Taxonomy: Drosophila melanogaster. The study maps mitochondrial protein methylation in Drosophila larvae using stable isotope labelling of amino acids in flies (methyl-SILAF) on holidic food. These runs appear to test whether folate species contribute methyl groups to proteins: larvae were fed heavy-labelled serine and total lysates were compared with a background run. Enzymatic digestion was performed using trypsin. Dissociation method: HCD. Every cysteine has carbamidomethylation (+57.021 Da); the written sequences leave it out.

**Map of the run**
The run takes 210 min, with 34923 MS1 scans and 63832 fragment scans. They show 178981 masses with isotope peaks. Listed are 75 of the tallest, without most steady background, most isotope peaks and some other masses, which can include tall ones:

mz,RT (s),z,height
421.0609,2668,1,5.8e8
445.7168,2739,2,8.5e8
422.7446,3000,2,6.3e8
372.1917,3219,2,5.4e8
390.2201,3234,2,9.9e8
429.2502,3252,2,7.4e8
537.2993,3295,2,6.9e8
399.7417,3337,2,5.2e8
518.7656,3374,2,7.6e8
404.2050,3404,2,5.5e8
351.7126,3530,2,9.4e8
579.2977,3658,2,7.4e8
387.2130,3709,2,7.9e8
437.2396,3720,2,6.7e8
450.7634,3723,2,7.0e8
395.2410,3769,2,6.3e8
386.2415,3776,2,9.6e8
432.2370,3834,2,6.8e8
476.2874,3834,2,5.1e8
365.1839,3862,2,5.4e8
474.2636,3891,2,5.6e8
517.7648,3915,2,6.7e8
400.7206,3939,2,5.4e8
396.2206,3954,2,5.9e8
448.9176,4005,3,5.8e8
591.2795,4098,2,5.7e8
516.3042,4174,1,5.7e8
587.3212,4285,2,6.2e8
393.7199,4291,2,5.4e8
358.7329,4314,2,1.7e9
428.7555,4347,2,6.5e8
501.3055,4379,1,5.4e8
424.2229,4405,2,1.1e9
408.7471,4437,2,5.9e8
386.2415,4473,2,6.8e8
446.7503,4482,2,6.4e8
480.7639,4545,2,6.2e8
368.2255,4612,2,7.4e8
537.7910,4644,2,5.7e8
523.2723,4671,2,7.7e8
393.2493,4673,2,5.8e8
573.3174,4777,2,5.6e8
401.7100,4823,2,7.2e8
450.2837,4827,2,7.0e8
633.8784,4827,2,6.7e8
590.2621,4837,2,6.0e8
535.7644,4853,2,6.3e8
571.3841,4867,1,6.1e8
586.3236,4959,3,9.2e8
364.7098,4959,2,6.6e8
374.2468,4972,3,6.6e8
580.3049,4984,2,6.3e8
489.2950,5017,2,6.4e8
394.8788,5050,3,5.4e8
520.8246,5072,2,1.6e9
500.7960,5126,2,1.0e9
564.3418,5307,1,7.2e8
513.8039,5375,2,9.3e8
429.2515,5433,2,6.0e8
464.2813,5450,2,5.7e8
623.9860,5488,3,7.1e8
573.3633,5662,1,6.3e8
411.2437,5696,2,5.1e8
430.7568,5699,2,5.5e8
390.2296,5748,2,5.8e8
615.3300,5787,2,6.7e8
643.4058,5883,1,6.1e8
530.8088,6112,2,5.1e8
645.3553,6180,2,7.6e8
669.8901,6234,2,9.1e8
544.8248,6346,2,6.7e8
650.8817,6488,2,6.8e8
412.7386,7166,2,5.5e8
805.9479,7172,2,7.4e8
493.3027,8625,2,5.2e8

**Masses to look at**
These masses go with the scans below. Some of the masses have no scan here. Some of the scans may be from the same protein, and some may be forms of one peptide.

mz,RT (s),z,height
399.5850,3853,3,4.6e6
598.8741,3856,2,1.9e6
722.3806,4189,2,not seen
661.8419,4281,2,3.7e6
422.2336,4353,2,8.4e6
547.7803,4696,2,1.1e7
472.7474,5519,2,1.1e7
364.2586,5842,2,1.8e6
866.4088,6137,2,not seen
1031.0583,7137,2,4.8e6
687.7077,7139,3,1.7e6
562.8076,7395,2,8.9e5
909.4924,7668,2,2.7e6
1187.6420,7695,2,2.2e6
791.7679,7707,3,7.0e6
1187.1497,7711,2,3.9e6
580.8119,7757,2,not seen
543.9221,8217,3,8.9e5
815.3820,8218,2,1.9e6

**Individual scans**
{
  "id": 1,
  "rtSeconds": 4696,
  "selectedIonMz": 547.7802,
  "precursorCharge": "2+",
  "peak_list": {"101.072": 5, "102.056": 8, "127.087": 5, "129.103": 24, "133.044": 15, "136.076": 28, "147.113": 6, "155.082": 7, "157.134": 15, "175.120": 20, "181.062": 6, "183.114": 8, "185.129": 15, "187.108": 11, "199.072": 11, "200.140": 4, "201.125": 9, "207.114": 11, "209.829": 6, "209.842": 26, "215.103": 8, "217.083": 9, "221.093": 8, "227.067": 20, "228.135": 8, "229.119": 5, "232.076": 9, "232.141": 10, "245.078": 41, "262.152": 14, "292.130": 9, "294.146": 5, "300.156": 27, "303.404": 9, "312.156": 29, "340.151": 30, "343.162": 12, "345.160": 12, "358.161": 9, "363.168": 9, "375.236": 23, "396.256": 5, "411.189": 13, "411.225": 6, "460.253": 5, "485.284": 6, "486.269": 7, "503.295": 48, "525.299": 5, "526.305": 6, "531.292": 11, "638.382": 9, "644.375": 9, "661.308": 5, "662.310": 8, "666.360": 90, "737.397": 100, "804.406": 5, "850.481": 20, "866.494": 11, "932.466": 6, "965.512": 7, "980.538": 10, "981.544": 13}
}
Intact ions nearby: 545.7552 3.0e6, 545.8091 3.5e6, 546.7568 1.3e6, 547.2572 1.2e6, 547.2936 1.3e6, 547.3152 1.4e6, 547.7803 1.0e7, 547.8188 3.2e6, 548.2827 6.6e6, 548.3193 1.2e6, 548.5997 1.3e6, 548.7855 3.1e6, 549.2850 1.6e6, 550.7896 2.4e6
Putative IDs:
1. EDIAYQLSR - 0.99
From: Prohibitin 1 (Phb1, P24156)
Annotation: 737.397 is y6 | 666.360 is y5 | 503.295 is y4 | 245.078 is b2 | 340.151 is b3-H2O | 136.076 is immonium Y | 300.156 is DIA internal | 375.236 is y3 | 227.067 is b2-H2O | 175.120 is y1 | 850.481 is y7 | 157.134 is IA-CO internal | 185.129 is IA internal | 262.152 is y2 | 411.189 is b4-H2O | 363.168 is AYQ internal | 358.161 is b3 | 201.125 is LS internal | 292.130 is YQ internal | 217.083 is a2 | 183.114 is LS-H2O internal | 102.056 is a1 | 486.269 is y4-NH3 | 965.512 is y8 | 485.284 is y4-H2O | 101.072 is immonium Q | 229.119 is DI internal

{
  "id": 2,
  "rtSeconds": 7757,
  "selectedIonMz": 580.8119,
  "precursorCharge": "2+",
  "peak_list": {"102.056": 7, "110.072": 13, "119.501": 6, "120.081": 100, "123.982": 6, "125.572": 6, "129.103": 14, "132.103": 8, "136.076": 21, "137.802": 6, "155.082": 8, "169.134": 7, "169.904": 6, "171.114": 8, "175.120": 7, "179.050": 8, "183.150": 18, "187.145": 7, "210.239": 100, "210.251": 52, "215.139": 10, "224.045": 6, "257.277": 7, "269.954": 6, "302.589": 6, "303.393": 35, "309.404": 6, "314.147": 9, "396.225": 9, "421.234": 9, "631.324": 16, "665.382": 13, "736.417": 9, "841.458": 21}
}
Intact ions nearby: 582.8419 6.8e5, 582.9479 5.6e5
Putative IDs: no reliable match

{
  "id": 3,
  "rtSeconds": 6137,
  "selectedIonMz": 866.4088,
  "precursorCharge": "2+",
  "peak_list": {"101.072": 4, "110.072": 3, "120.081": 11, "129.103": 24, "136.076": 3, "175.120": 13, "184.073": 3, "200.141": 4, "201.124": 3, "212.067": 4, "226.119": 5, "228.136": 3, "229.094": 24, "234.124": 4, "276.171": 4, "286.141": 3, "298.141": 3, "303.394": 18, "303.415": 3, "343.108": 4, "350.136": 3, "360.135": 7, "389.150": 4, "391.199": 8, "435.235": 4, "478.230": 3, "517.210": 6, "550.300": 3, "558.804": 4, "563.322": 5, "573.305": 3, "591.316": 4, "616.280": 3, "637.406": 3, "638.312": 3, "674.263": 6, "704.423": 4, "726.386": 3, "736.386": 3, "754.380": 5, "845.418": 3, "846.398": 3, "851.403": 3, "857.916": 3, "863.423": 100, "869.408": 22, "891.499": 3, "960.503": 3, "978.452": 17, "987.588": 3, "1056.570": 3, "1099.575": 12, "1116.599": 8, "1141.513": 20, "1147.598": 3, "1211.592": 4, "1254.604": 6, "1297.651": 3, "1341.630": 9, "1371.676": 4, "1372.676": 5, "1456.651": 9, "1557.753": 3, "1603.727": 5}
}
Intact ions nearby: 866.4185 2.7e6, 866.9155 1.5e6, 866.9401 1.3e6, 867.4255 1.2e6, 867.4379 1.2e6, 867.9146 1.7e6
Putative IDs:
1. KFDSLYDPQGGMAFR - 0.90
From: Putative OPA3-like protein CG13603 (CG13601, Q9VCG3)
Annotation: 863.423 is y8 | 869.408 is b7 | 1141.513 is y10 | 978.452 is y9 | 175.120 is y1 | 120.081 is immonium F | 1456.651 is y13 | 1341.630 is y12 | 391.199 is b3 | 1254.604 is y11 | 754.380 is b6 | 1603.727 is y14 | 563.322 is a5 | 226.119 is PQ internal | 591.316 is b5 | 276.171 is b2 | 101.072 is immonium Q | 638.312 is y6 | 350.136 is FDS internal | 201.124 is SL internal | 846.398 is y8-NH3 | 851.403 is b7-H2O | 726.386 is a6 | 478.230 is b4 | 136.076 is immonium Y | 573.305 is b5-H2O

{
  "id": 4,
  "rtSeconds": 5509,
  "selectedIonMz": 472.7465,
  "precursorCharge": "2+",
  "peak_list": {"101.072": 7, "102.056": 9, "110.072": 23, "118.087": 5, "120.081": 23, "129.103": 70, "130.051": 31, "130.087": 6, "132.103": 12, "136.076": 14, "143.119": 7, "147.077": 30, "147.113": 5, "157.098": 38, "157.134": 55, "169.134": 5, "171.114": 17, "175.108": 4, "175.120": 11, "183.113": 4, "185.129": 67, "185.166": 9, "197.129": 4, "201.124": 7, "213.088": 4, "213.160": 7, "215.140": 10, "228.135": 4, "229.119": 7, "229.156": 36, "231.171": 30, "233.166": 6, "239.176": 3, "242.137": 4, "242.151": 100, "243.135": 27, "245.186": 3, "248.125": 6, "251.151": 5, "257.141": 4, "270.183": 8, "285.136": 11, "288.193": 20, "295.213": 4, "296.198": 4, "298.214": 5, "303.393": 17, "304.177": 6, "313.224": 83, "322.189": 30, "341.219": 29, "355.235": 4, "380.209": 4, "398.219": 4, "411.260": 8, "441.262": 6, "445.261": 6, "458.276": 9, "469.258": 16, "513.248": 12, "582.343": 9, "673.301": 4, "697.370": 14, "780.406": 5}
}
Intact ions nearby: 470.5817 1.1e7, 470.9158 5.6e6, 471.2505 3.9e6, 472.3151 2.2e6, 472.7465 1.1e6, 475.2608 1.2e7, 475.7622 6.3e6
Putative IDs:
1. ALHFLDTQ - 0.99
From: Putative OPA3-like protein CG13603 (CG13601, Q9VCG3)
Annotation: 185.129 is b2 | 157.134 is a2 | 130.051 is y1-NH3 | 147.077 is y1 | 322.189 is b3 | 110.072 is immonium H | 120.081 is immonium F | 469.258 is b4 | 697.370 is b6 | 513.248 is HFLD internal | 582.343 is b5 | 101.072 is immonium Q | 248.125 is y2 | 304.177 is b3-H2O | 441.262 is a4 | 780.406 is b7-H2O | 398.219 is LHF internal

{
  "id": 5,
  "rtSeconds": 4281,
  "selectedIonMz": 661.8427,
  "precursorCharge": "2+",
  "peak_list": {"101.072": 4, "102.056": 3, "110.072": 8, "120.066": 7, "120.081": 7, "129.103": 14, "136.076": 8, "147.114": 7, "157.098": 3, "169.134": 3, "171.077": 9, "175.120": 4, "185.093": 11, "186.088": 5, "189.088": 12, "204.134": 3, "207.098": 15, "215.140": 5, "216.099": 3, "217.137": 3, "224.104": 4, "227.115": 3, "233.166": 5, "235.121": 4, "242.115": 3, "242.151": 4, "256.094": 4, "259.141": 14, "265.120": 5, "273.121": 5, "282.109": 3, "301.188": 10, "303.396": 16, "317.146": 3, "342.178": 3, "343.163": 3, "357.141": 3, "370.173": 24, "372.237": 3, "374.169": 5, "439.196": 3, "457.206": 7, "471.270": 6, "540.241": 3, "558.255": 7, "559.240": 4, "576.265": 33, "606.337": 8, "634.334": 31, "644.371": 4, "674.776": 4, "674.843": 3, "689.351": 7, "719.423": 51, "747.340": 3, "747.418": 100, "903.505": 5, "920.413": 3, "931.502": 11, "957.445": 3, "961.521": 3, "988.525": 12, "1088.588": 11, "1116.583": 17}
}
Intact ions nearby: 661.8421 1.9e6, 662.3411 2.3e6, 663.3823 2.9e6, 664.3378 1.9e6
Putative IDs:
1. SRGVAYLPSGQST - 0.99
From: Prohibitin 1 (Phb1, P24156)
Annotation: 747.418 is b7 | 719.423 is a7 | 576.265 is y6 | 634.334 is b6 | 370.173 is PSGQ internal | 1116.583 is b11 | 207.098 is y2 | 129.103 is GV-CO internal | 189.088 is y2-H2O | 988.525 is b10 | 1088.588 is a11 | 185.093 is PS internal | 931.502 is b9 | 606.337 is a6 | 136.076 is immonium Y | 689.351 is y7 | 120.066 is y1 | 558.255 is y6-H2O | 457.206 is PSGQS internal | 471.270 is b5 | 186.088 is GQ internal | 903.505 is a9 | 273.121 is SGQ internal | 374.169 is y4-H2O | 559.240 is y6-NH3 | 101.072 is immonium Q | 224.104 is PSG-H2O internal | 317.146 is y3-H2O | 157.098 is GV internal | 227.115 is b2-NH3 | 242.115 is PSG internal | 216.099 is QS internal | 102.056 is y1-H2O

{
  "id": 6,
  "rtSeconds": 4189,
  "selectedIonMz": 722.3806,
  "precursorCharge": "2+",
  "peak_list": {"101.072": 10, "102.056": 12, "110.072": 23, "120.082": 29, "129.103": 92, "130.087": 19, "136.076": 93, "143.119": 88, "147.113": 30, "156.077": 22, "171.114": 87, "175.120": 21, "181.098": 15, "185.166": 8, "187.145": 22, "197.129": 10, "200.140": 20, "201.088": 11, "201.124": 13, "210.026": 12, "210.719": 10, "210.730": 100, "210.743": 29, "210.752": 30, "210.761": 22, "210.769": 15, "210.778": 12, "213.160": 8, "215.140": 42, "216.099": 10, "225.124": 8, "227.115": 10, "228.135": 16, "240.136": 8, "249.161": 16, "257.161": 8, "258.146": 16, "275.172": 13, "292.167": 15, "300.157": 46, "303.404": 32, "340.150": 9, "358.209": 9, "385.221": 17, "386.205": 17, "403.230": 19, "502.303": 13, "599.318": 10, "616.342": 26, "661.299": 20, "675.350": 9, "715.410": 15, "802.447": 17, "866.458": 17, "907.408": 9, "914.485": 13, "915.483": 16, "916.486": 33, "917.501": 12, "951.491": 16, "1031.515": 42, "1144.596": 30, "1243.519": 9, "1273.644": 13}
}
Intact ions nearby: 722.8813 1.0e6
Putative IDs:
1. AVELDNSVNVQQK - 0.99
From: Cuticular protein 47Eg (Cpr47Eg, Q7JZV0)
Annotation: 129.103 is y1-H2O | 143.119 is a2 | 171.114 is b2 | 300.157 is b3 | 1031.515 is y9 | 916.486 is y8 | 147.113 is y1 | 1144.596 is y10 | 616.342 is y5 | 403.230 is y3 | 130.087 is y1-NH3 | 385.221 is y3-H2O | 386.205 is y3-NH3 | 802.447 is y7 | 258.146 is y2-NH3 | 715.410 is y6 | 1273.644 is y11 | 275.172 is y2 | 502.303 is y4 | 102.056 is immonium E | 599.318 is y5-NH3 | 101.072 is immonium Q | 358.209 is y6 2+ | 257.161 is y2-H2O

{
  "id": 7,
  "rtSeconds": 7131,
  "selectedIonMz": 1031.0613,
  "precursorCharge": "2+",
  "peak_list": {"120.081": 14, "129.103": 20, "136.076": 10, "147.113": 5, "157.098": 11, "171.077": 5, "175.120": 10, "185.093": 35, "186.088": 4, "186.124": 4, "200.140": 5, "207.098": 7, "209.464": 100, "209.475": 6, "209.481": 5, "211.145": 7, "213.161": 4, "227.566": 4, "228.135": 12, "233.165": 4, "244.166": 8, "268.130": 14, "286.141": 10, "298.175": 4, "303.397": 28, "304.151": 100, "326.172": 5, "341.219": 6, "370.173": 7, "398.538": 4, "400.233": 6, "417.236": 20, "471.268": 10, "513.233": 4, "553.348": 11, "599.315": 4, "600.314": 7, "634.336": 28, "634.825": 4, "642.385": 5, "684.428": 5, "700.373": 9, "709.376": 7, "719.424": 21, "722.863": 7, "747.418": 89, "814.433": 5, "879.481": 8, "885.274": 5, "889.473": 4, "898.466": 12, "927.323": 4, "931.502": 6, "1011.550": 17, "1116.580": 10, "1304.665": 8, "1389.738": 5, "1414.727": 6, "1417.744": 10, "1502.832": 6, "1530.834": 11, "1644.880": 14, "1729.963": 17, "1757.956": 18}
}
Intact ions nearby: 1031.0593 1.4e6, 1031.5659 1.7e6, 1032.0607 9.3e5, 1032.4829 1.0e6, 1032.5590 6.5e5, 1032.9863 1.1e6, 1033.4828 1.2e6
Compared with scan 5, this peptide measures about 738.44 Da heavier. Recurring here: scan 5's b5, b6, b7, b9, b11 and y2.
Putative IDs:
1. SRGVAYLPSGQSTLLNLPST - 0.99
From: Prohibitin 1 (Phb1, P24156)
Annotation: 304.151 is y3 | 747.418 is b7 | 185.093 is PS internal | 634.336 is b6 | 719.424 is a7 | 129.103 is GV-CO internal | 417.236 is y4 | 1757.956 is b17 | 1729.963 is a17 | 1644.880 is b16 | 228.135 is LN internal | 157.098 is GV internal | 1530.834 is b15 | 136.076 is immonium Y | 286.141 is y3-H2O | 1116.580 is b11 | 1417.744 is b14 | 471.268 is b5 | 700.373 is b14-H2O 2+ | 1304.665 is b13 | 879.481 is b17 2+ | 207.098 is y2 | 370.173 is PSGQ internal | 709.376 is b14 2+ | 211.145 is LP internal | 341.219 is LLN internal | 1502.832 is a15 | 931.502 is b9 | 400.233 is b4 | 814.433 is b16-NH3 2+ | 200.140 is LN-CO internal | 298.175 is LPS internal | 186.088 is GQ internal

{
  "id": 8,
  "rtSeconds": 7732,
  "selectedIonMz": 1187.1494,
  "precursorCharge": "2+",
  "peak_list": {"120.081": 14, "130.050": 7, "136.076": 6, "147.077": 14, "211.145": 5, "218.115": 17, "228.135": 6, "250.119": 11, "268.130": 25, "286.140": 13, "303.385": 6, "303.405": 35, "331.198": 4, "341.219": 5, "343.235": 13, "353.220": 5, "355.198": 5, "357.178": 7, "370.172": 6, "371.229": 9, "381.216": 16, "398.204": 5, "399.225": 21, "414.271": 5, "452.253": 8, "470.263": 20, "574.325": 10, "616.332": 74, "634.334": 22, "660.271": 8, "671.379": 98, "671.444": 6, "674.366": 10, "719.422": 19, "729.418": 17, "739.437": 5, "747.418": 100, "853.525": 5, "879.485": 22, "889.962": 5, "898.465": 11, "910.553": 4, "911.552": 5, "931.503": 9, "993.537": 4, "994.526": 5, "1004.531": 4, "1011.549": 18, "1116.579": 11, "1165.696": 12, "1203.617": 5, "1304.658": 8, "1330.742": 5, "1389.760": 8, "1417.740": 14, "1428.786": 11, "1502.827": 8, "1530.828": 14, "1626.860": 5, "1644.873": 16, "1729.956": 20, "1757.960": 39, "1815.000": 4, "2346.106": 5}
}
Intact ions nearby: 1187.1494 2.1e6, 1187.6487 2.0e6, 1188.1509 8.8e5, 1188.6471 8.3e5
Against scan 7, the neutral mass is about 312.18 Da heavier. The peaks in common include that scan's b9, b11, b13, b14, b15, b16, b17 and b17 2+. Moved by the same mass: that scan's y3 to 616.332 (y6 here), y4 to 729.418 (y7 here).
Putative IDs:
1. SRGVAYLPSGQSTLLNLPSTIAQ - 0.99
From: Prohibitin 1 (Phb1, P24156)
Annotation: 747.418 is b7 | 616.332 is y6 | 1757.960 is b17 | 268.130 is PST-H2O internal | 879.485 is b17 2+ | 634.334 is b6 | 399.225 is LPST internal | 1729.956 is a17 | 470.263 is PSTIA internal | 719.422 is a7 | 729.418 is y7 | 218.115 is y2 | 1644.873 is b16 | 1417.740 is b14 | 1530.828 is b15 | 147.077 is y1 | 286.140 is PST internal | 1116.579 is b11 | 931.503 is b9 | 1389.760 is a14 | 1304.658 is b13 | 130.050 is y1-NH3 | 370.172 is PSGQ internal | 228.135 is LN internal | 136.076 is immonium Y | 211.145 is LP internal | 1626.860 is y16 | 1203.617 is b12 | 341.219 is LLN internal | 355.198 is LPSG internal | 331.198 is y3

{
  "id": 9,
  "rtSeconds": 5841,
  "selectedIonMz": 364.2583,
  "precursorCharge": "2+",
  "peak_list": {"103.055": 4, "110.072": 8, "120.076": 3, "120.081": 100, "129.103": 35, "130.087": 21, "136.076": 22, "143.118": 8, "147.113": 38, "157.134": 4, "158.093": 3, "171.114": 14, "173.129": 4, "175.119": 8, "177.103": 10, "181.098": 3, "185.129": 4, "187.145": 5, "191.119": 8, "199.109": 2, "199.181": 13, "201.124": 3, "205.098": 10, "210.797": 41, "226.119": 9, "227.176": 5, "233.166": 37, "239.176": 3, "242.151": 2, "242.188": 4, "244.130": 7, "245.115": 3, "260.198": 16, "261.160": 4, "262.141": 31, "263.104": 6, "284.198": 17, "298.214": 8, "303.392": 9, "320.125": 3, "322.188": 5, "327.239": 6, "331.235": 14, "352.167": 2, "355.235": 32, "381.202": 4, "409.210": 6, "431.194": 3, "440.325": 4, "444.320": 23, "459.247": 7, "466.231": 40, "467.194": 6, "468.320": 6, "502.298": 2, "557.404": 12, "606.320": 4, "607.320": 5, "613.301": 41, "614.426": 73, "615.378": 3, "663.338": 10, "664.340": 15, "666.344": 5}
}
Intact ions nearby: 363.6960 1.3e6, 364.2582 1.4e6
Putative IDs:
1. LGILAIK - 0.99
From: Putative OPA3-like protein CG13603 (CG13601, Q9VCG3)
Annotation: 614.426 is y6 | 147.113 is y1 | 129.103 is y1-H2O | 355.235 is GILA internal | 444.320 is y4 | 130.087 is y1-NH3 | 284.198 is b3 | 260.198 is y2 | 331.235 is y3 | 171.114 is b2 | 557.404 is y5 | 298.214 is ILA internal | 143.118 is a2 | 468.320 is b5 | 440.325 is a5 | 242.188 is y2-H2O

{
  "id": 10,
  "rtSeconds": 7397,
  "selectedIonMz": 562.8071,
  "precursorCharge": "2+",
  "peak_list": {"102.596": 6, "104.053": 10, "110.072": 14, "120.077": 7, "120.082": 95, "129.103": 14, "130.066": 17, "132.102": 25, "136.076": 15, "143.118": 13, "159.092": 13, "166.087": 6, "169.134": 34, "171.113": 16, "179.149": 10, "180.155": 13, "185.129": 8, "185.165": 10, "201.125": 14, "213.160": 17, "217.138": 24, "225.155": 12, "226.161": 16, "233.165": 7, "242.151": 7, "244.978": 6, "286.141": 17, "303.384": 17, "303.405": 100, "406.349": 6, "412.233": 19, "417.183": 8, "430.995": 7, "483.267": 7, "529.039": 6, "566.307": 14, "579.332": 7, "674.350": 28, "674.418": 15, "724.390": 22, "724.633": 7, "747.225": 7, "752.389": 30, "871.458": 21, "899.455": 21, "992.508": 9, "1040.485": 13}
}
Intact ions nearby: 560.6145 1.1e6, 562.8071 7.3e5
Putative IDs: not identified

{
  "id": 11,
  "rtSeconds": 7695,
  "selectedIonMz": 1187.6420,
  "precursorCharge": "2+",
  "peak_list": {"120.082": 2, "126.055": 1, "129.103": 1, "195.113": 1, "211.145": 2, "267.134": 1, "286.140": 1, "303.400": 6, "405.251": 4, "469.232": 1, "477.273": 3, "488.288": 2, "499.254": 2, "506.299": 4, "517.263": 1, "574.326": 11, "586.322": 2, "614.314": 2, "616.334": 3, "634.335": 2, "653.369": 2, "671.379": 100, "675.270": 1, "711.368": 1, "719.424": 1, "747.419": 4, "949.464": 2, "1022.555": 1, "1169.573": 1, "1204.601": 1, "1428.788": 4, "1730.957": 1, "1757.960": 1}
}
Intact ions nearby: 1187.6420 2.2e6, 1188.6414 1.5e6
Putative IDs:
1. SRGVAYLPSGQ[+0.9840]STLLNLPSTIAQ - 0.25
2. SRGVAYLPSGQSTLLN[+0.9840]LPSTIAQ - 0.15
3. SRGVAYLPSGQSTLLNLPSTIAQ picked at isotope +1 - 0.10
From: Prohibitin 1 (Phb1, P24156), if the peptide is right
Annotation (first sequence): 747.419 is b7 | 616.334 is y6 | 634.335 is b6 | 1204.601 is b12 | 719.424 is a7

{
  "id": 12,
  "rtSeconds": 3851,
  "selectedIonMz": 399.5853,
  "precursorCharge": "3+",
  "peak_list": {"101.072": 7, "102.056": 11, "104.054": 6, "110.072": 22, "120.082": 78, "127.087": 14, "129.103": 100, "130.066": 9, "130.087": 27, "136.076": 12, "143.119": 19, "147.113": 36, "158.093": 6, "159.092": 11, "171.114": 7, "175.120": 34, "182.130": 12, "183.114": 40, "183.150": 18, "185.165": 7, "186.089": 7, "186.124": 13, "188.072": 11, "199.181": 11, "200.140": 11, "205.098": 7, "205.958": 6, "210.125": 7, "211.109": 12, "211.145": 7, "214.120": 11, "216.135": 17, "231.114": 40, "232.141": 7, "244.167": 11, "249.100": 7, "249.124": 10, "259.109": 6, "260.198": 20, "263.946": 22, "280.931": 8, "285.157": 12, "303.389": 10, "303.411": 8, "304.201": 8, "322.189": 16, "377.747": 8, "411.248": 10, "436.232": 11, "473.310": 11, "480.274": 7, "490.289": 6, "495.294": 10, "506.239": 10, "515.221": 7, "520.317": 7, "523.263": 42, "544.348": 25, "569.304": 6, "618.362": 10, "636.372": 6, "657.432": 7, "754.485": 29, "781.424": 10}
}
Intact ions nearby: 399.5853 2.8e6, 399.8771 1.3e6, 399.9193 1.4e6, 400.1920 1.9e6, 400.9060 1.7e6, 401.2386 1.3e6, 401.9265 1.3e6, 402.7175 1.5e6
Putative IDs:
1. QVSKPIANVIK - 0.99
From: Putative OPA3-like protein CG13603 (CG13601, Q9VCG3)
Annotation: 129.103 is y1-H2O | 147.113 is y1 | 754.485 is y7 | 130.087 is y1-NH3 | 544.348 is y5 | 260.198 is y2 | 285.157 is ANV internal | 211.109 is b2-NH3 | 200.140 is a2 | 473.310 is y4 | 495.294 is PIANV internal | 377.747 is y7 2+ | 210.125 is b2-H2O | 101.072 is a1 | 657.432 is y6 | 636.372 is b6-NH3

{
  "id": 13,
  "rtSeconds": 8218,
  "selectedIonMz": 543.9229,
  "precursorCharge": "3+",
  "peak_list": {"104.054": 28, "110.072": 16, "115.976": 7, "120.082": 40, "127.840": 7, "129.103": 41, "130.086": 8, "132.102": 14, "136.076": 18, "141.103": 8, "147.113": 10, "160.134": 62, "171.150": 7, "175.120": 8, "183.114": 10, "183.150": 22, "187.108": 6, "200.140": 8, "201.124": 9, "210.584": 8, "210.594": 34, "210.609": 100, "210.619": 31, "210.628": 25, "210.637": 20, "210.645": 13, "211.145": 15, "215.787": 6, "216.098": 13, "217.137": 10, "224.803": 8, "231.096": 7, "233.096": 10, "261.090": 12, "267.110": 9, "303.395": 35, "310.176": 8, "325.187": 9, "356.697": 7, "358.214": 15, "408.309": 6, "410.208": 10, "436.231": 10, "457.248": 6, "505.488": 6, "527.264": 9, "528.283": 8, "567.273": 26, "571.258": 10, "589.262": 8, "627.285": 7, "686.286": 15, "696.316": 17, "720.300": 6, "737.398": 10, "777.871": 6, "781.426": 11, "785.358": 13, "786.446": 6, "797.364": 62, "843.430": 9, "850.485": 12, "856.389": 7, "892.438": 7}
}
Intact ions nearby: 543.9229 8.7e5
Putative IDs:
1. MELTNMLTEMNFR - 0.99
From: Putative OPA3-like protein CG13603 (CG13601, Q9VCG3)
Annotation: 797.364 is y6 | 120.082 is immonium F | 104.054 is immonium M | 567.273 is y4 | 696.316 is y5 | 261.090 is b2 | 436.231 is y3 | 233.096 is a2 | 571.258 is b5-H2O | 589.262 is b5 | 175.120 is y1 | 892.438 is y7-H2O | 720.300 is b6

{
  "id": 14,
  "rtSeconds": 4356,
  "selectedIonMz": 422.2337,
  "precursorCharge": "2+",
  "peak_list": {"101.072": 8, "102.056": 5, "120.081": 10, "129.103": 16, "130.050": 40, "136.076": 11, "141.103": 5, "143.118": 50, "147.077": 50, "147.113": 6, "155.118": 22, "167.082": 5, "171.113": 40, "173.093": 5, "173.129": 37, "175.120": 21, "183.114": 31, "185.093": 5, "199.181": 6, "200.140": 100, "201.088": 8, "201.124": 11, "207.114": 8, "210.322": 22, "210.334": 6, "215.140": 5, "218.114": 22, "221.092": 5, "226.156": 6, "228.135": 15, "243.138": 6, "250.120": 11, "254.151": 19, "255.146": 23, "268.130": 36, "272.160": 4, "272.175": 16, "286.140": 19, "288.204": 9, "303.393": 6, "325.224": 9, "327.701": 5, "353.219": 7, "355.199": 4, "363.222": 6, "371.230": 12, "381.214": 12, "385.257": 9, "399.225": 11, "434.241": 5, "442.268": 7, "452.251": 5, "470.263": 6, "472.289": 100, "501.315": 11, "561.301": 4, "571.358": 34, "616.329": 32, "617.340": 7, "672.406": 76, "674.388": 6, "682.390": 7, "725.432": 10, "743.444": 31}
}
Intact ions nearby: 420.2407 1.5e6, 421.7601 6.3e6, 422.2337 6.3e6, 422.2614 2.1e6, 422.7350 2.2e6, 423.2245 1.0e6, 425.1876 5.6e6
Putative IDs: unknown

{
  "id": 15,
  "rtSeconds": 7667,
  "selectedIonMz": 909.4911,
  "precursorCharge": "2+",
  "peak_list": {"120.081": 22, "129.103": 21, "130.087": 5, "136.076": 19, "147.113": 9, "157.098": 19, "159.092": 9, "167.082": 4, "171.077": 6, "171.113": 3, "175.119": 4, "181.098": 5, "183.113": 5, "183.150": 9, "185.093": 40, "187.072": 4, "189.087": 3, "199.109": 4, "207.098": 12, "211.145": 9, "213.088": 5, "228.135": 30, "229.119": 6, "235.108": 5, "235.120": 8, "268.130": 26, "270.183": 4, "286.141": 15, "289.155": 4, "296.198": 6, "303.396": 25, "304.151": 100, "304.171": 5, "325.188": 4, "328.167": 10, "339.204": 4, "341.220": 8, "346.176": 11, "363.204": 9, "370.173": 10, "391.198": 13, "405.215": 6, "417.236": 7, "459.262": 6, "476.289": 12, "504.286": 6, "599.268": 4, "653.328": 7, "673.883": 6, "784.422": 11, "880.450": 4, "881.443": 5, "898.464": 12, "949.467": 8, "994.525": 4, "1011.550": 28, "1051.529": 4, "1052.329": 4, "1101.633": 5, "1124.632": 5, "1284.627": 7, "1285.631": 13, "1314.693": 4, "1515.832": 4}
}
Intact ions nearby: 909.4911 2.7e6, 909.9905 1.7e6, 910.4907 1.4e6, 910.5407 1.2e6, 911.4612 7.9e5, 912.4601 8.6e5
Compared with scan 7, the neutral mass is about 243.14 Da lighter. Recurring here: scan 7's y2, y3 and y4. Shifted by that mass: that scan's b4 to 157.098 (b2 here), b5 to 228.135 (b3 here), b6 to 391.198 (b4 here), b7 to 504.286 (b5 here).
Putative IDs:
1. GVAYLPSGQSTLLNLPST - 0.90
From: Prohibitin 1 (Phb1, P24156)
Annotation: 304.151 is y3 | 228.135 is b3 | 129.103 is a2 | 136.076 is immonium Y | 157.098 is b2 | 286.141 is y3-H2O | 391.198 is b4 | 476.289 is a5 | 207.098 is y2 | 370.173 is PSGQ internal | 363.204 is a4 | 341.220 is LLN internal | 417.236 is y4 | 504.286 is b5 | 1314.693 is y13 | 325.188 is NLP internal | 189.087 is y2-H2O

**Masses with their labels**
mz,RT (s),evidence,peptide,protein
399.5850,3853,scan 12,QVSKPIANVIK,CG13601
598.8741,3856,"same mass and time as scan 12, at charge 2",QVSKPIANVIK,CG13601
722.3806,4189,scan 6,AVELDNSVNVQQK,Cpr47Eg
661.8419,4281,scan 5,SRGVAYLPSGQST,Phb1
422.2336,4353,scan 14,unlabelled,-
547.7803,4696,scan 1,EDIAYQLSR,Phb1
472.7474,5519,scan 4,ALHFLDTQ,CG13601
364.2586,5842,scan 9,LGILAIK,CG13601
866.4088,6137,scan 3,KFDSLYDPQGGMAFR,CG13601
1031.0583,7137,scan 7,SRGVAYLPSGQSTLLNLPST,Phb1
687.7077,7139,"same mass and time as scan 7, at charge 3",SRGVAYLPSGQSTLLNLPST,Phb1
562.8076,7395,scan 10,unlabelled,-
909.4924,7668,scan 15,GVAYLPSGQSTLLNLPST,Phb1
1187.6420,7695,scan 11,SRGVAYLPSGQ[+0.9840]STLLNLPSTIAQ (only a guess),"Phb1, if the peptide is right"
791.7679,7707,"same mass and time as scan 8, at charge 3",SRGVAYLPSGQSTLLNLPSTIAQ,Phb1
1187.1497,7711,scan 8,SRGVAYLPSGQSTLLNLPSTIAQ,Phb1
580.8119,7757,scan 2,unlabelled,-
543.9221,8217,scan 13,MELTNMLTEMNFR,CG13601
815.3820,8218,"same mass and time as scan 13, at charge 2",MELTNMLTEMNFR,CG13601

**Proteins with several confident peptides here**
- Scans 1, 5, 7, 8 and 15: 5 peptides of Prohibitin 1 (Phb1, P24156). These scans cover residues 245-276 of its 276 residues. Scan 11 may belong here too.
- Scans 3, 4, 9, 12 and 13: 5 peptides of Putative OPA3-like protein CG13603 (CG13601, Q9VCG3). These scans cover residues 11-28, 121-133 and 186-208 of its 255 residues.